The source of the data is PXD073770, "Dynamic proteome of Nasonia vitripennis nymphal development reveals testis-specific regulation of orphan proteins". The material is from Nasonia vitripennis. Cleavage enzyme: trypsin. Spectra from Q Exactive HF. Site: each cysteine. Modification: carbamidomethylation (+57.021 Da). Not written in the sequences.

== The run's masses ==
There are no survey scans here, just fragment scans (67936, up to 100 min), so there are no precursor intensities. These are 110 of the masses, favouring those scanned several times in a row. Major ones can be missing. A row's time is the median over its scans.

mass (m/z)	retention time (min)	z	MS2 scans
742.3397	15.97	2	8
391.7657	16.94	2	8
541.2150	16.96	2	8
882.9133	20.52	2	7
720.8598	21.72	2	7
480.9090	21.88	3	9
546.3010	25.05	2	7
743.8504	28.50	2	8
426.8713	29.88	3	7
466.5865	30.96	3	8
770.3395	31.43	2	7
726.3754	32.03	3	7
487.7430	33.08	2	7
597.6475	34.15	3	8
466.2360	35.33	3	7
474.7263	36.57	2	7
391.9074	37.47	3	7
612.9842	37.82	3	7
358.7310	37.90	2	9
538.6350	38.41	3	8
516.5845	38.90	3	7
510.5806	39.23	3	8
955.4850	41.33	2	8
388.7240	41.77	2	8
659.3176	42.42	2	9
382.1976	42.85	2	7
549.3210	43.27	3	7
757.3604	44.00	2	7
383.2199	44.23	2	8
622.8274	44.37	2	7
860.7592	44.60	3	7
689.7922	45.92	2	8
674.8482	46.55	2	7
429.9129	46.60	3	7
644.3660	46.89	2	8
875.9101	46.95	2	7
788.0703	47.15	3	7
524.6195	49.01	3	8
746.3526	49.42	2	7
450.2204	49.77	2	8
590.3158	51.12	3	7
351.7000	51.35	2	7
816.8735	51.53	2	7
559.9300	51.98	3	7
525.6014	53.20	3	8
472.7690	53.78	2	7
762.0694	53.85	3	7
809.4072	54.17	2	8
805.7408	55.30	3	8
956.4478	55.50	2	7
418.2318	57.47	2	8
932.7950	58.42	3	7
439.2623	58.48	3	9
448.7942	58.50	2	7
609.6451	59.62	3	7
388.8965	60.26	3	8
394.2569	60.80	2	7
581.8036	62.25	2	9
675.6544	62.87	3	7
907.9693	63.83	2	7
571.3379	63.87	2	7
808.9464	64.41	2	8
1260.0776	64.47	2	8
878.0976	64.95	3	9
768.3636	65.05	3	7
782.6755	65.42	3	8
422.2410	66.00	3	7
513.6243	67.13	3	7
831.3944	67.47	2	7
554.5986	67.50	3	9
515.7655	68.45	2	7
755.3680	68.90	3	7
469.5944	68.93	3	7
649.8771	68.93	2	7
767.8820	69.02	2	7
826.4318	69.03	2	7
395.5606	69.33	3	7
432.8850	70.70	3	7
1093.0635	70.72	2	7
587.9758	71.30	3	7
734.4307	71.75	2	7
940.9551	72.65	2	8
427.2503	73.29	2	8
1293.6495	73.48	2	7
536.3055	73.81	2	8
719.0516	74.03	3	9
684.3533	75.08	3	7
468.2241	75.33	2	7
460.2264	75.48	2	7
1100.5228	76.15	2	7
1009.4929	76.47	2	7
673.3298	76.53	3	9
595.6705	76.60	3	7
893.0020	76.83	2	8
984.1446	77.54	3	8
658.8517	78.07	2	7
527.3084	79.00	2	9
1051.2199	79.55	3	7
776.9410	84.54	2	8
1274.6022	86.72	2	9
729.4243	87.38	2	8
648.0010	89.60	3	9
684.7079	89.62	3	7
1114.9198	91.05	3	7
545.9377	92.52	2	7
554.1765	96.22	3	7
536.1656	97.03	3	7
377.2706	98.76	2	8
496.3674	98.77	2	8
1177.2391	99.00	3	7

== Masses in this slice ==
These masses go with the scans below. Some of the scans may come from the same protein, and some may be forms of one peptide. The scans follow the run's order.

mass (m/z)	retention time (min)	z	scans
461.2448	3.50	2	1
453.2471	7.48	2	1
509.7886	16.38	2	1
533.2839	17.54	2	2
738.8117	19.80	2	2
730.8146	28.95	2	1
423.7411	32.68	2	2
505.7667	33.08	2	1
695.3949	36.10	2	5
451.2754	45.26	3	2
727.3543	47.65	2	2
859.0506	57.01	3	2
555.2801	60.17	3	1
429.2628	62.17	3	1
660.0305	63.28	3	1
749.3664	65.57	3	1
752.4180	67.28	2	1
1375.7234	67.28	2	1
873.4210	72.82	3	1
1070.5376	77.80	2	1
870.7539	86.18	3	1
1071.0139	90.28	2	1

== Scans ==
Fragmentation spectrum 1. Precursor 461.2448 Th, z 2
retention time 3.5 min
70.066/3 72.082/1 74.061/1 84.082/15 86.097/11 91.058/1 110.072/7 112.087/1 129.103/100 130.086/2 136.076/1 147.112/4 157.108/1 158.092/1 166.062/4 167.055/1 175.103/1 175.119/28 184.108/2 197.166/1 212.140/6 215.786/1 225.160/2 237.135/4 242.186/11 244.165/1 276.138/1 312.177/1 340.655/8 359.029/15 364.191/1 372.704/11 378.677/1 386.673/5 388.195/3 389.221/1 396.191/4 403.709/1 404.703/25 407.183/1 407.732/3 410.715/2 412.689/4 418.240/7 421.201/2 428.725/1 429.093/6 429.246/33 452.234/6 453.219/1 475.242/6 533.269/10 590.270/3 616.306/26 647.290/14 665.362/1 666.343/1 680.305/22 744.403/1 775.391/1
Interpreted peaks:
- y1, 175.119
- y3, 418.240
- y4, 533.269
- y5, 680.305
- y5^2, 340.655
- y6^2, 404.703
- b2, 242.186
- b3, 389.221
- y1-18, 157.108
- y1-17, 158.092
- y5-64, 616.306
- y6-64, 744.403
- y6-64^2, 372.704
- y6-17^2, 396.191
- b2-17, 225.160
- prec-64^2, 429.246
- prec-18^2, 452.234
- Imm-K-17, 84.082
- Imm-L/I, 86.097
- Imm-R-17, 112.087
What it could be:
* LKM[Oxidation]DKDR, 0.99

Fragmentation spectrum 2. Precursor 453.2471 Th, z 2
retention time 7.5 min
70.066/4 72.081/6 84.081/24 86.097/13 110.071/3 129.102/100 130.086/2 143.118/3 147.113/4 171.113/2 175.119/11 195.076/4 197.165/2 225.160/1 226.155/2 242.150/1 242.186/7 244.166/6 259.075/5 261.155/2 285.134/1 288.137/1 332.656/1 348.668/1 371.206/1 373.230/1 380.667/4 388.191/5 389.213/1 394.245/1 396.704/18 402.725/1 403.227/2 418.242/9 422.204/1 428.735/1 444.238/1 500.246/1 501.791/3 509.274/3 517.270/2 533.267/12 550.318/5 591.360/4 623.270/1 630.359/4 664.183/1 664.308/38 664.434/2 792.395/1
Against scan 1, this peptide measures about 16.00 Da lighter. Recurring here: scan 1's b2, y1, y3 and y4. Shifted by that mass, divided by the ion's charge: scan 1's b3 to 373.230, y5 to 664.308, y5^2 to 332.656, y6^2 to 396.704.
Interpreted peaks:
- y1, 175.119
- y3, 418.242
- y4, 533.267
- y5, 664.308
- y5^2, 332.656
- y6, 792.395
- y6^2, 396.704
- b2, 242.186
- b3, 373.230
- y6-17^2, 388.191
- b2-17, 225.160
- prec-18^2, 444.238
- Imm-K-17, 84.081
- Imm-L/I, 86.097
What it could be:
* LKMDKDR, 0.99

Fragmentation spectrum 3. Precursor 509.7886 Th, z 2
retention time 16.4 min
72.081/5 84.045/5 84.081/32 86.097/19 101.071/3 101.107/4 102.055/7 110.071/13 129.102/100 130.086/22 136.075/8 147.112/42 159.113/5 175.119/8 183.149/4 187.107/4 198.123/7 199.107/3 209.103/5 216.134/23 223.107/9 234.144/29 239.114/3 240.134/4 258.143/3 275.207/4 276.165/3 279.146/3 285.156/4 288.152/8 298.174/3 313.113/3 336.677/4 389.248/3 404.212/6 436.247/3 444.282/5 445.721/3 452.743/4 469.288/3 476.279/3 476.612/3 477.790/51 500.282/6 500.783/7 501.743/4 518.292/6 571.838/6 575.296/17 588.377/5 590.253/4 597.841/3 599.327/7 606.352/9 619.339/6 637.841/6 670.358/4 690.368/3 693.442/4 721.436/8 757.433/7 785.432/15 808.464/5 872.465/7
Interpreted peaks:
- y1, 147.112
- y2, 234.144
- y4, 444.282
- b5, 575.296
- b5^2, 288.152
- b6^2, 336.677
- b7, 785.432
- b8, 872.465
- y1-18, 129.102
- y1-17, 130.086
- y2-18, 216.134
- b5-18^2, 279.146
- b7-64, 721.436
- b8-64, 808.464
- a7, 757.433
- prec-64^2, 477.790
- prec-18^2, 500.783
- internal-PLS, 298.174
- Imm-K-17, 84.081
- Imm-L/I, 86.097
- Imm-K, 101.107
What it could be:
* RLM[Oxidation]SAPLSK, 0.98

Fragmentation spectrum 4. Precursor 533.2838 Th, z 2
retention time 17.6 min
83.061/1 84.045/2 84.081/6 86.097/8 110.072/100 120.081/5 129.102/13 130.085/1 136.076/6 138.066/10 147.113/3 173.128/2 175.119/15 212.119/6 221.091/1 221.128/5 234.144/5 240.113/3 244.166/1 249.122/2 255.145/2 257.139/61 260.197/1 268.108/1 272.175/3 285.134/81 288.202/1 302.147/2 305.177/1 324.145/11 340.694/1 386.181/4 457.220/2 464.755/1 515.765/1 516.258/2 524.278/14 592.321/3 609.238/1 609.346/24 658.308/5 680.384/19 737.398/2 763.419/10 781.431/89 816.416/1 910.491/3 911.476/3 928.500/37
Interpreted peaks:
- y1, 175.119
- y2, 288.202
- y5, 609.346
- y5^2, 305.177
- y6, 680.384
- y6^2, 340.694
- y7, 781.431
- y8, 928.500
- y8^2, 464.755
- b2, 285.134
- b3, 386.181
- b4, 457.220
- y5-17, 592.321
- y7-18, 763.419
- y8-18, 910.491
- y8-17, 911.476
- a2, 257.139
- prec-18^2, 524.278
- internal-FT-28, 221.128
- internal-FT, 249.122
- Imm-L/I, 86.097
- Imm-H, 110.072
- Imm-F, 120.081
What it could be:
* HFTAPSHIR, 0.99

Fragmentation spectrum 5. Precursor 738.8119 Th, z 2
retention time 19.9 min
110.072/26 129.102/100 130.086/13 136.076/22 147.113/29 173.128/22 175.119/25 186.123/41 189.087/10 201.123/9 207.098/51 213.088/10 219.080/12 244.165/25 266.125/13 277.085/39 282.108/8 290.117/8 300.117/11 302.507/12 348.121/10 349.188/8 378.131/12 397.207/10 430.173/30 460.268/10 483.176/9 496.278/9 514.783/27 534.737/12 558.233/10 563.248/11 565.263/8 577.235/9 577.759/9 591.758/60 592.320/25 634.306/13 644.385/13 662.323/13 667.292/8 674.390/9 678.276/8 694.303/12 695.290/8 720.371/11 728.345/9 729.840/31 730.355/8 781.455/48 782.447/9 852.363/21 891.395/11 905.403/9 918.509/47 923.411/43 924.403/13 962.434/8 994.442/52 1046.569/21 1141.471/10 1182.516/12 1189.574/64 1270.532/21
Interpreted peaks:
- y2, 207.098
- y4, 483.176
- b2, 186.123
- b3, 349.188
- b5, 565.263
- b6, 694.303
- b8, 852.363
- b9, 923.411
- b10, 994.442
- b11, 1141.471
- b12, 1270.532
- y2-18, 189.087
- y7-18, 678.276
- b9-18, 905.403
- internal-AAM[Oxidation], 290.117
- internal-AM[Oxidation]E, 348.121
- internal-M[Oxidation]ET, 378.131
- Imm-Y, 136.076
What it could be:
* GKYSEESAAAM[Oxidation]ETS, 0.99

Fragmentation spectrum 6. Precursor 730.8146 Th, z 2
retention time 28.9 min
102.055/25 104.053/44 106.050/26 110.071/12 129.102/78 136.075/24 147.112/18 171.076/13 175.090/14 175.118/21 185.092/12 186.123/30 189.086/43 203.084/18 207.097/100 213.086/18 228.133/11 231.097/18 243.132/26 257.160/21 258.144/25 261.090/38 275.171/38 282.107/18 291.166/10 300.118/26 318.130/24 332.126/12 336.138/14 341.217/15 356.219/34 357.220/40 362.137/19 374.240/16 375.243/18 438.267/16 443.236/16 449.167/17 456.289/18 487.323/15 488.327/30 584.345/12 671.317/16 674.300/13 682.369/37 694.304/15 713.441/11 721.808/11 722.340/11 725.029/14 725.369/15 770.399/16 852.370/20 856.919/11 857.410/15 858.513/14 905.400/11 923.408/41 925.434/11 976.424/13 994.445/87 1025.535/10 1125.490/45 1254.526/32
Compared with scan 5, this peptide measures about 15.99 Da lighter. The peaks in common include scan 5's b2, b6, b8, b9, b10 and y2. Shifted by that mass: scan 5's b11 to 1125.490, b12 to 1254.526.
Interpreted peaks:
- y1, 106.050
- y2, 207.097
- y3, 336.138
- b2, 186.123
- b6, 694.304
- b8, 852.370
- b9, 923.408
- b10, 994.445
- b11, 1125.490
- b12, 1254.526
- y2-18, 189.086
- y3-18, 318.130
- y4-18, 449.167
- b9-18, 905.400
- prec-18^2, 721.808
- internal-AME, 332.126
- internal-MET, 362.137
- Imm-E, 102.055
- Imm-M, 104.053
- Imm-Y, 136.075
What it could be:
* GKYSEESAAAMETS, 0.99

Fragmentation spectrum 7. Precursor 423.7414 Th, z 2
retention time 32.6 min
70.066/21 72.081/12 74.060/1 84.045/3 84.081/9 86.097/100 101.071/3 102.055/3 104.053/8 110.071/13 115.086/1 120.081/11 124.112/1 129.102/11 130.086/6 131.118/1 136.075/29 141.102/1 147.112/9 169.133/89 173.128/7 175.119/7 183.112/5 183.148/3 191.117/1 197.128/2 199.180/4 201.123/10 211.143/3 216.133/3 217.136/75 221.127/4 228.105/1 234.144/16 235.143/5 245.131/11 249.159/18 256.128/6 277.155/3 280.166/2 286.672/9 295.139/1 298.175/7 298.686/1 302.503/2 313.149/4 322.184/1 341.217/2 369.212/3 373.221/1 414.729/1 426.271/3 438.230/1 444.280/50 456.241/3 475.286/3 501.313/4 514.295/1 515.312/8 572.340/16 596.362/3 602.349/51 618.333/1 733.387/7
Relative to scan 3, the neutral mass is about 172.09 Da lighter. The peaks in common include that scan's y1, y2 and y4.
Interpreted peaks:
- y1, 147.112
- y2, 234.144
- y4, 444.280
- y5, 515.312
- y6, 602.349
- y7, 733.387
- b2, 245.131
- y1-18, 129.102
- y1-17, 130.086
- y2-18, 216.133
- y4-18, 426.271
- y5-18^2, 249.159
- a2, 217.136
- internal-LS-28, 173.128
- internal-LS-18, 183.112
- internal-PL-28, 183.148
- internal-LS, 201.123
- internal-PL, 211.143
- internal-SAP, 256.128
- internal-PLS-18, 280.166
- internal-PLS, 298.175
- internal-SAPL, 369.212
- Imm-P, 70.066
- Imm-K-17, 84.081
- Imm-L/I, 86.097
- Imm-M, 104.053
What it could be:
* LMSAPLSK, 0.99

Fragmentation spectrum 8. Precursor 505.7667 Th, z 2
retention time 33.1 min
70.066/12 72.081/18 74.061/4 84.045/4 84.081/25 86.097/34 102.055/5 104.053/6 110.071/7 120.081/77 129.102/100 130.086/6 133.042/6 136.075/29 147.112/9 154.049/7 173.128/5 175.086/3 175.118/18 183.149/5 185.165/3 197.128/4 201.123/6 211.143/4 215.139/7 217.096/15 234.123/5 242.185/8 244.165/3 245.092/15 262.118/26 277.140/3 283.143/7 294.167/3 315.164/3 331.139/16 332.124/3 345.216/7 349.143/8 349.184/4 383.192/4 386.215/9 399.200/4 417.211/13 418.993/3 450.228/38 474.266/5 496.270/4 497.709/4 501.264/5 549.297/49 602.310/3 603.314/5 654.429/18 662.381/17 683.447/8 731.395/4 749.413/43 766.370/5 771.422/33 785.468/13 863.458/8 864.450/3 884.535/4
Interpreted peaks:
- y1, 175.118
- y3, 349.184
- y4, 450.228
- y5, 549.297
- y6, 662.381
- y7, 749.413
- y8, 863.458
- b2, 262.118
- b2-17, 245.092
- b3-18, 331.139
- b3-17, 332.124
- a2, 234.123
- internal-SL-28, 173.128
- internal-SL, 201.123
- internal-NSL, 315.164
- Imm-V, 72.081
- Imm-T, 74.061
- Imm-L/I, 86.097
- Imm-F, 120.081
What it could be:
* FNSLVTSSR, 0.99

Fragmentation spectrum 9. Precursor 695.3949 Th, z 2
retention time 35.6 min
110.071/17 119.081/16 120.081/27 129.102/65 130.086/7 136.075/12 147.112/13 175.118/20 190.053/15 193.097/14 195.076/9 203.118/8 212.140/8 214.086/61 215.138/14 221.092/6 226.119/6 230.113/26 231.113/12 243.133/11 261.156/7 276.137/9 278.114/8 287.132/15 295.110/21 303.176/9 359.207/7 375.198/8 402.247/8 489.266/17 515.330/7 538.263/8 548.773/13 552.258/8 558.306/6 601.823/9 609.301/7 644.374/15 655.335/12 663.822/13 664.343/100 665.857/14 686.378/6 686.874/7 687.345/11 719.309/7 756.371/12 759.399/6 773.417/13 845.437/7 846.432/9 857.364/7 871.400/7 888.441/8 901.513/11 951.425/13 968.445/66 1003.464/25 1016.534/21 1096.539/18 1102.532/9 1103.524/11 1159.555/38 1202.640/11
Interpreted peaks: none
What it could be: no peptide assigned

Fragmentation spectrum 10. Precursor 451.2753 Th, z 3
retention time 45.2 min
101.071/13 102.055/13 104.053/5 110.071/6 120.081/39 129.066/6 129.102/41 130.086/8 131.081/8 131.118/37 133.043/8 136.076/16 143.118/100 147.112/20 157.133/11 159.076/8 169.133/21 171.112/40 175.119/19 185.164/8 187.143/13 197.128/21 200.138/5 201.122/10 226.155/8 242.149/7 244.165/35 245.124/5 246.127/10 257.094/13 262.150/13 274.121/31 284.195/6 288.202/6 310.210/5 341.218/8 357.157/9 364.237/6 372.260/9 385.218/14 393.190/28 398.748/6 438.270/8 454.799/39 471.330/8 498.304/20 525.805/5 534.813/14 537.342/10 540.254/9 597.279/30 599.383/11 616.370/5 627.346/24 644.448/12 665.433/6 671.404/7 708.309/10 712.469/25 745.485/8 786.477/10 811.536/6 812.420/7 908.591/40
Interpreted peaks:
- y1, 147.112
- y2, 244.165
- y3, 372.260
- y4, 471.330
- y5, 599.383
- y6, 712.469
- y7, 811.536
- y8, 908.591
- y8^2, 454.799
- y9^2, 534.813
- b2, 171.112
- b3, 284.195
- y1-18, 129.102
- y1-17, 130.086
- y2-18, 226.155
- a2, 143.118
- internal-PVL, 310.210
- internal-VLQ, 341.218
- internal-CPV, 357.157
- internal-PVLQ, 438.270
- internal-PVLQV, 537.342
- internal-PVLQVK, 665.433
- Imm-Q, 101.071
- Imm-C(cam), 133.043
What it could be:
* AVLCPVLQVKPK, 0.99

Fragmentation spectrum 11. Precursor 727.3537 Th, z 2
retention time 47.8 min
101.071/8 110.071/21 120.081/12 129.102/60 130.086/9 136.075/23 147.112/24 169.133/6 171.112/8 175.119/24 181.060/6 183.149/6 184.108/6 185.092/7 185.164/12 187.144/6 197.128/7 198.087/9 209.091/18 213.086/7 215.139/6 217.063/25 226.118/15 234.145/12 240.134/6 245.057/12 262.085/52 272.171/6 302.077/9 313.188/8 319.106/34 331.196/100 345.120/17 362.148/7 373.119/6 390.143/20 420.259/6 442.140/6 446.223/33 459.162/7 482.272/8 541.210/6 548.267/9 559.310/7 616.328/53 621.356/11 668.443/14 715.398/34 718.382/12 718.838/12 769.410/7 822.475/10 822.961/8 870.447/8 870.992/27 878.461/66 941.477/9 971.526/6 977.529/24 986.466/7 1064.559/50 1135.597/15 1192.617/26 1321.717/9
Interpreted peaks:
- y1, 147.112
- y2, 234.145
- y3, 331.196
- y4, 446.223
- y5, 559.310
- y6, 616.328
- y7, 715.398
- y8, 878.461
- y9, 977.529
- y10, 1064.559
- y11, 1135.597
- y12, 1192.617
- b2, 262.085
- b3, 319.106
- b4, 390.143
- y1-18, 129.102
- y1-17, 130.086
- y3-18, 313.188
- b2-64, 198.087
- b2-17, 245.057
- b3-17, 302.077
- b4-17, 373.119
- b5-18, 459.162
- a4, 362.148
- prec-17^2, 718.838
- internal-GI, 171.112
- internal-PS, 185.092
- internal-DP, 213.086
- Imm-Y, 136.075
What it could be:
* M[Oxidation]NGASVYVGIDPSK, 0.99

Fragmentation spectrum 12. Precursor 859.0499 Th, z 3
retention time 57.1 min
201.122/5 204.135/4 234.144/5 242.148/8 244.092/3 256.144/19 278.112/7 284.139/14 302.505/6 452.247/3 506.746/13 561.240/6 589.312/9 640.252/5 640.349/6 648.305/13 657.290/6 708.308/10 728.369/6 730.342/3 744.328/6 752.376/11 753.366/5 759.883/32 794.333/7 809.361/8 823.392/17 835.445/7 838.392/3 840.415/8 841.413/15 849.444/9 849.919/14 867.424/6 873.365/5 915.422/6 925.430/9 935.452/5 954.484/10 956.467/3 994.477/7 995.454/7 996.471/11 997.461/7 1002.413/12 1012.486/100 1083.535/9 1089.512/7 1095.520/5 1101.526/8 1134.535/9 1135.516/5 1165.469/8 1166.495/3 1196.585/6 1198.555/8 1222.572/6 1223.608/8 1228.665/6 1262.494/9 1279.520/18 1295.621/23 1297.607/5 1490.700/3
Interpreted peaks: none
What it could be: no reliable match

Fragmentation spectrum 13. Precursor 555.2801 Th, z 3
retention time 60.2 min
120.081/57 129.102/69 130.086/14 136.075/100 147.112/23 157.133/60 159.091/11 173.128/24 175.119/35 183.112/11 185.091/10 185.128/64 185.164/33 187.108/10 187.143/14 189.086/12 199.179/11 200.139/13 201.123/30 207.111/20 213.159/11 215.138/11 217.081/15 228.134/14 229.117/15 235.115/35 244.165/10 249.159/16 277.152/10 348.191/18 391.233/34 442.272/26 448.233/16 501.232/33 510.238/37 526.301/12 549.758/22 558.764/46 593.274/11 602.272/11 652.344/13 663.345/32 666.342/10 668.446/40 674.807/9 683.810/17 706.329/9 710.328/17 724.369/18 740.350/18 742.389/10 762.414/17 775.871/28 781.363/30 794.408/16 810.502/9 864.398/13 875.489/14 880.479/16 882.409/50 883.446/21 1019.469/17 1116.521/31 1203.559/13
Interpreted peaks:
- y1, 175.119
- y3, 448.233
- y5, 710.328
- y6, 781.363
- y7, 882.409
- y8, 1019.469
- y8^2, 510.238
- y9, 1116.521
- y9^2, 558.764
- y10, 1203.559
- y11^2, 683.810
- y12^2, 740.350
- y13^2, 775.871
- b2, 185.128
- y7-18, 864.398
- y8-18^2, 501.232
- y9-18^2, 549.758
- y10-18^2, 593.274
- y11-18^2, 674.807
- a2, 157.133
- internal-SP, 185.091
- internal-LY-28, 249.159
- internal-LY, 277.152
- internal-ALY, 348.191
- Imm-F, 120.081
- Imm-Y, 136.075
What it could be:
* IALYSPHTAFDCIR, 0.99

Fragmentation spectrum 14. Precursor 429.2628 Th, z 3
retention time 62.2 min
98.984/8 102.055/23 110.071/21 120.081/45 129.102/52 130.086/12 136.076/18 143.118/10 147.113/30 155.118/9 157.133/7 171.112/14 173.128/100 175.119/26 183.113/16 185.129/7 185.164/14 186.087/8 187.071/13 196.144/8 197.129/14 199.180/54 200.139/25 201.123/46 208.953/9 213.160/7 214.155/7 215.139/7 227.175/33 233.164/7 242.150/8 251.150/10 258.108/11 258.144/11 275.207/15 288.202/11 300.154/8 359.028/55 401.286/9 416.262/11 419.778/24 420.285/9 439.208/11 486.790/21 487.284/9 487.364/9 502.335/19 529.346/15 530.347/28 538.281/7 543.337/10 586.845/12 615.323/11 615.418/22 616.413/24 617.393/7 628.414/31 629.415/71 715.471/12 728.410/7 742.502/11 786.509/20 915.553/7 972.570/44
Interpreted peaks:
- y1, 147.113
- y2, 275.207
- y4, 487.364
- y5, 616.413
- y6, 715.471
- y7, 786.509
- y8, 915.553
- y9, 972.570
- y9^2, 486.790
- y10^2, 543.337
- y11^2, 586.845
- b2, 201.123
- y1-18, 129.102
- y1-17, 130.086
- b2-18, 183.113
- a2, 173.128
- internal-GEA, 258.108
- internal-SIG, 258.144
- internal-IGE, 300.154
- Imm-E, 102.055
What it could be:
* ISIGEAVELVKK, 0.99

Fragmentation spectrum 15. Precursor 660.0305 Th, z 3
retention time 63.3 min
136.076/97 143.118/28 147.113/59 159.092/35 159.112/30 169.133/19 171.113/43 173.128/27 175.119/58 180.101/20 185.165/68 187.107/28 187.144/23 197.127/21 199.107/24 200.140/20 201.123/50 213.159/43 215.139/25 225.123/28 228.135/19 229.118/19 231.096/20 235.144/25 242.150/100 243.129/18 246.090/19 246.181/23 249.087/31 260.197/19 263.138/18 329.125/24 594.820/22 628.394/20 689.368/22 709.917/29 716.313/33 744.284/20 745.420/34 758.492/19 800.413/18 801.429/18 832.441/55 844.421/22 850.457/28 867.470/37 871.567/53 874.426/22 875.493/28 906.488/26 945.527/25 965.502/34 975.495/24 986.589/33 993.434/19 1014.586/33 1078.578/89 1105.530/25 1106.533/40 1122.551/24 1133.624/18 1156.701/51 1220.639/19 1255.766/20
Interpreted peaks:
- y1, 147.113
- y2, 246.181
- y8, 871.567
- y9, 986.589
- y11, 1156.701
- y12, 1255.766
- y12^2, 628.394
- y13^2, 709.917
- b2, 246.090
- Imm-Y, 136.076
What it could be:
* MNGASVYVGIDPSKTVIVK, 0.90

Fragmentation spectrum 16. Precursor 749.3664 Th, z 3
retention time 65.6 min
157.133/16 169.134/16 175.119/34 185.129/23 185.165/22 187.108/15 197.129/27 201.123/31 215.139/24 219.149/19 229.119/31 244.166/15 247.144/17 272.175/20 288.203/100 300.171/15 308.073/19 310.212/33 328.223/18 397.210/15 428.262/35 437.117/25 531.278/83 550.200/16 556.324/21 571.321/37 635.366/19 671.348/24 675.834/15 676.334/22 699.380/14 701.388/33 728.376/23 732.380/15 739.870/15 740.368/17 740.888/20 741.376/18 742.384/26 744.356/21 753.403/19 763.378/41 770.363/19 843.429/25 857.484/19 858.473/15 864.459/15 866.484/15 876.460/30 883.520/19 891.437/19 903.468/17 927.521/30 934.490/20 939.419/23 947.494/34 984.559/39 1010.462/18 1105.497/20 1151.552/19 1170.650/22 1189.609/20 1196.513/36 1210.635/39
Interpreted peaks: none
What it could be: unidentified
Some peaks fit a peptide that may have been co-isolated: VFFDM[Oxidation]TADGAPVGR (2+, m/z 749.86): y1 175.119, b2 247.144, y4 428.262, y6 556.324, y7 671.348, y8 742.384, y9 843.429, y11 1105.497

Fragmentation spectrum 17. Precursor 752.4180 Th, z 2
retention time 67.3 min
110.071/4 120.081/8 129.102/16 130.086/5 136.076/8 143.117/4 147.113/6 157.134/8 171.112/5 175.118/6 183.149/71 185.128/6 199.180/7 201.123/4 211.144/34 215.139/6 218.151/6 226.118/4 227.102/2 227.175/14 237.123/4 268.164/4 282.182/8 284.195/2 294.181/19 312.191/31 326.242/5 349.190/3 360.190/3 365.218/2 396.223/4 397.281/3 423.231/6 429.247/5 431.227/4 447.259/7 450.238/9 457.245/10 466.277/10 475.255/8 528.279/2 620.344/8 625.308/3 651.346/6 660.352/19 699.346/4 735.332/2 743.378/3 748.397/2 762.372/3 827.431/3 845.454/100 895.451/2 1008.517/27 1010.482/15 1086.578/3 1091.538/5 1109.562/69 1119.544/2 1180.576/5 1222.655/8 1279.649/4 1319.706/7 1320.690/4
Interpreted peaks:
- y1, 147.113
- y2, 218.151
- y3, 349.190
- y4, 450.238
- y6, 620.344
- y7, 748.397
- y8, 845.454
- y8^2, 423.231
- y9, 1008.517
- y10, 1109.562
- y11, 1222.655
- y12, 1319.706
- y12^2, 660.352
- b2, 185.128
- b3, 282.182
- y1-18, 129.102
- y1-17, 130.086
- y2-17, 201.123
- y8-18, 827.431
- y10-18, 1091.538
- y12-18^2, 651.346
- a2, 157.134
- internal-GL-28, 143.117
- internal-GL, 171.112
- internal-PI-28, 183.149
- internal-PI, 211.144
- internal-IT, 215.139
- internal-PQ, 226.118
- internal-PIT-18, 294.181
- internal-PIT, 312.191
- internal-PQGL, 396.223
- internal-PITY, 475.255
- Imm-Y, 136.076
What it could be:
* LAPITYPQGLTMAK, 0.99

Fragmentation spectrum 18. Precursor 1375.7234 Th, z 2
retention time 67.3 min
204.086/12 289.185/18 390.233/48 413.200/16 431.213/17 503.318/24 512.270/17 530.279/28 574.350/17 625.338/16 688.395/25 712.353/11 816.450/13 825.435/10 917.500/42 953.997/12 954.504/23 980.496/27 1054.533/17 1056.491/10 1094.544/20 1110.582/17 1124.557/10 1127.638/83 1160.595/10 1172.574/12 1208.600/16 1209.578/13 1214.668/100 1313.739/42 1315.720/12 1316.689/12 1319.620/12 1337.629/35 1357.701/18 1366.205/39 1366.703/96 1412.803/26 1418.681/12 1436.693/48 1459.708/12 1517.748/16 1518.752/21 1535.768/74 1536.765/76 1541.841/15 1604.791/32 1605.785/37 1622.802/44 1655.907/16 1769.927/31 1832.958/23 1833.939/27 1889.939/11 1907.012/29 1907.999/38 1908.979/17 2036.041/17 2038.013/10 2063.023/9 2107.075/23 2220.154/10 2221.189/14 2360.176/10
Interpreted peaks: none
What it could be: unassigned

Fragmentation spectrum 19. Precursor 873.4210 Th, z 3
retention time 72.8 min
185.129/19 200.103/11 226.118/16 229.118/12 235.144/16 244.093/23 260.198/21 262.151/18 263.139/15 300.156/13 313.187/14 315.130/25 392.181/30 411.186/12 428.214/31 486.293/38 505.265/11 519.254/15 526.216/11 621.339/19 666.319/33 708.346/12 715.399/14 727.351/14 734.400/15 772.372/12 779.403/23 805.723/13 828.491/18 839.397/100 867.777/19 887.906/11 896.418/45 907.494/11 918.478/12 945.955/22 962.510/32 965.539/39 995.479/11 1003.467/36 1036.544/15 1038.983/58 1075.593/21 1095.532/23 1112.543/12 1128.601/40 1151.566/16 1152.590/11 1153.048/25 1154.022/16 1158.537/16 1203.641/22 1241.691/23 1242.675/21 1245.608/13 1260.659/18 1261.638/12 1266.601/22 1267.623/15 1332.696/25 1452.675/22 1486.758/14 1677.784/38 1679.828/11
Interpreted peaks: none
What it could be: not identified
Some peaks fit a peptide that may have been co-isolated: VYEILYHLTQPEIK (2+, m/z 873.48): y2 260.198, b2 263.139, b3 392.181, y4 486.293, b4 505.265, y6 715.399, b7 918.478, y8 965.539, y9 1128.601, y10 1241.691, b10 1260.659, b12 1486.758

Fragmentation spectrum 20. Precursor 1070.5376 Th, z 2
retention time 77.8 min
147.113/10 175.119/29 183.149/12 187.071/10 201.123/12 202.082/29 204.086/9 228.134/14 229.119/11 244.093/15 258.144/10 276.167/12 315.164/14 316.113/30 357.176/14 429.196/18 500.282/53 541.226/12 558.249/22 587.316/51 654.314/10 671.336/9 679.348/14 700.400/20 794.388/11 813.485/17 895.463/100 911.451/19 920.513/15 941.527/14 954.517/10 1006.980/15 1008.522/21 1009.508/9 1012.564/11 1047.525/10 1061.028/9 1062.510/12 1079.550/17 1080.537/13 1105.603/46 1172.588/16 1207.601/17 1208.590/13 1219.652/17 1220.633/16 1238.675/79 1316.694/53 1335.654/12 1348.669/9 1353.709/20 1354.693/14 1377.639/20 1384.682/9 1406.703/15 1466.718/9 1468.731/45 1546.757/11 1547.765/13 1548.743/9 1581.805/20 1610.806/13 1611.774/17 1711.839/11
Interpreted peaks: none
What it could be: not identified

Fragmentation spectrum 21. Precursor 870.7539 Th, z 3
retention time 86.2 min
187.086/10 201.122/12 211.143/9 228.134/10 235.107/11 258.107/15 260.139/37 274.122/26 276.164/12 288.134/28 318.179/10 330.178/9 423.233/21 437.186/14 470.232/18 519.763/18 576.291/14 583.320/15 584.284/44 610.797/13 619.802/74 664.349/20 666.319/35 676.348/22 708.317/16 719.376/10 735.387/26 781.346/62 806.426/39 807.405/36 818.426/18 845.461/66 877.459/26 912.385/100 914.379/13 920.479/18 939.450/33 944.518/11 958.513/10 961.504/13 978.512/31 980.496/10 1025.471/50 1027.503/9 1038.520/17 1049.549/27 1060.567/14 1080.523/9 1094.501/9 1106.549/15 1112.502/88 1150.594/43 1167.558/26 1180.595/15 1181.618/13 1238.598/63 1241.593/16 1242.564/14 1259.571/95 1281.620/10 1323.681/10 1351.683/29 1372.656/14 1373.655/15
Interpreted peaks:
- y2, 276.164
- y3, 423.233
- y5, 666.319
- y6, 781.346
- y7, 912.385
- y8, 1025.471
- y9, 1112.502
- y10, 1259.571
- y11, 1372.656
- b4, 470.232
- b5, 583.320
- b9, 939.450
- b10, 1038.520
- b10^2, 519.763
- b11, 1167.558
- b11^2, 584.284
- b12, 1238.598
- b12^2, 619.802
- b13, 1351.683
- b13^2, 676.348
- b8-17, 807.405
- b12-18^2, 610.797
- a13, 1323.681
- internal-SL, 201.122
- internal-LP, 211.143
- internal-FS, 235.107
- y11 iso1, 1373.655
What it could be:
* SPERLPSGDVEAIFSLMDNEFTR, 0.99

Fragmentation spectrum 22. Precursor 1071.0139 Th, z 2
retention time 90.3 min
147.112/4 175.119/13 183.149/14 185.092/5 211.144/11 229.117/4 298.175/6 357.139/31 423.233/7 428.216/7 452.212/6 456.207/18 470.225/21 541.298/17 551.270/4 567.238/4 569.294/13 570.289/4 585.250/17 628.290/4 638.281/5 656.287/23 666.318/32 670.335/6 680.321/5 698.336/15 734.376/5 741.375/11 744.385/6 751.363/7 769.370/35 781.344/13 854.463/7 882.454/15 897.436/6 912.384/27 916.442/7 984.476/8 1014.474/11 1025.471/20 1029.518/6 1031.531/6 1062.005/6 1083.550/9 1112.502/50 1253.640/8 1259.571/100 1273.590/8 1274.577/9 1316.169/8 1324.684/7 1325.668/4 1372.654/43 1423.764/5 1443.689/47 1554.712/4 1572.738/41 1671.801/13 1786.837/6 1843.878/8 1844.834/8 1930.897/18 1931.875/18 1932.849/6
Relative to scan 21, this peptide measures about 469.23 Da lighter. The peaks in common include scan 21's y3, y5, y6, y7, y8, y9, y10 and y11. Shifted by that mass: scan 21's b9 to 470.225 (b5 here), b10 to 569.294 (b6 here), b11 to 698.336 (b7 here), b12 to 769.370 (b8 here), b13 to 882.454 (b9 here).
Interpreted peaks:
- y1, 175.119
- y3, 423.233
- y5, 666.318
- y6, 781.344
- y7, 912.384
- y8, 1025.471
- y9, 1112.502
- y10, 1259.571
- y11, 1372.654
- y12, 1443.689
- y13, 1572.738
- y14, 1671.801
- y15, 1786.837
- y17, 1930.897
- y18^2, 1014.474
- b2, 211.144
- b3, 298.175
- b5, 470.225
- b6, 569.294
- b7, 698.336
- b8, 769.370
- b9, 882.454
- b10, 1029.518
- y13-18, 1554.712
- b5-18, 452.212
- b7-18, 680.321
- b8-18, 751.363
- a2, 183.149
- a6, 541.298
- a7, 670.335
- a8, 741.375
- a9, 854.463
- prec-18^2, 1062.005
- internal-PS, 185.092
- internal-VE, 229.117
- internal-PSGD, 357.139
- internal-PSGDV, 456.207
- internal-PSGDVE, 585.250
What it could be:
* LPSGDVEAIFSLMDNEFTR, 0.99

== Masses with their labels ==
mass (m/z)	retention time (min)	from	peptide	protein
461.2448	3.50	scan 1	LKM[Oxidation]DKDR	KOW domain-containing protein (A0A7M7G558)
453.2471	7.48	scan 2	LKMDKDR	KOW domain-containing protein (A0A7M7G558)
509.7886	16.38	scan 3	RLM[Oxidation]SAPLSK	KOW domain-containing protein (A0A7M7G558)
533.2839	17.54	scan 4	HFTAPSHIR	KOW domain-containing protein (A0A7M7G558)
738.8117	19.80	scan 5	GKYSEESAAAM[Oxidation]ETS	KOW domain-containing protein (A0A7M7G558)
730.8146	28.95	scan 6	GKYSEESAAAMETS	KOW domain-containing protein (A0A7M7G558)
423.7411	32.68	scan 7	LMSAPLSK	KOW domain-containing protein (A0A7M7G558)
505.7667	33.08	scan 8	FNSLVTSSR	KOW domain-containing protein (A0A7M7G558)
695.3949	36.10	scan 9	unassigned	-
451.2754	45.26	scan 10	AVLCPVLQVKPK	Ras-related protein Rac1 (A0A7M7QIE6)
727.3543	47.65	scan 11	M[Oxidation]NGASVYVGIDPSK	KOW domain-containing protein (A0A7M7G558)
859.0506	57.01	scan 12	unassigned	-
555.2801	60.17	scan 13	IALYSPHTAFDCIR	NIF3-like protein 1 (A0A7M7G852)
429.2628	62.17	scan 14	ISIGEAVELVKK	NIF3-like protein 1 (A0A7M7G852)
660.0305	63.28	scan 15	MNGASVYVGIDPSKTVIVK	KOW domain-containing protein (A0A7M7G558)
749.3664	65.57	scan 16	unassigned	-
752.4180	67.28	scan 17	LAPITYPQGLTMAK	Ras-related protein Rac1 (A0A7M7QIE6)
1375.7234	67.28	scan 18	unassigned	-
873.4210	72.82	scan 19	unassigned	-
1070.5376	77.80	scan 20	unassigned	-
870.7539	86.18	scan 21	SPERLPSGDVEAIFSLMDNEFTR	glucose-6-phosphate 1-epimerase (A0A7M7G1L2)
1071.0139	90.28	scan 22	LPSGDVEAIFSLMDNEFTR	glucose-6-phosphate 1-epimerase (A0A7M7G1L2)

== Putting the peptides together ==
- Scans 1, 2, 3, 4, 5, 6, 7, 8, 11 and 15: 8 peptides of KOW domain-containing protein (100119535, A0A7M7G558). These scans cover residues 3-11, 18-26, 28-36, 90-115 and 135-148 of its 148 residues.
- Scans 10 and 17: 2 peptides of Ras-related protein Rac1 (A0A7M7QIE6). These scans cover residues 134-147 and 175-186 of its 192 residues.
- Scans 13 and 14: 2 peptides of NIF3-like protein 1 (100119325, A0A7M7G852). These scans cover residues 133-146 and 185-196 of its 301 residues.
- Scans 21 and 22: 2 peptides of glucose-6-phosphate 1-epimerase (A0A7M7G1L2). These scans cover residues 117-139 of its 310 residues.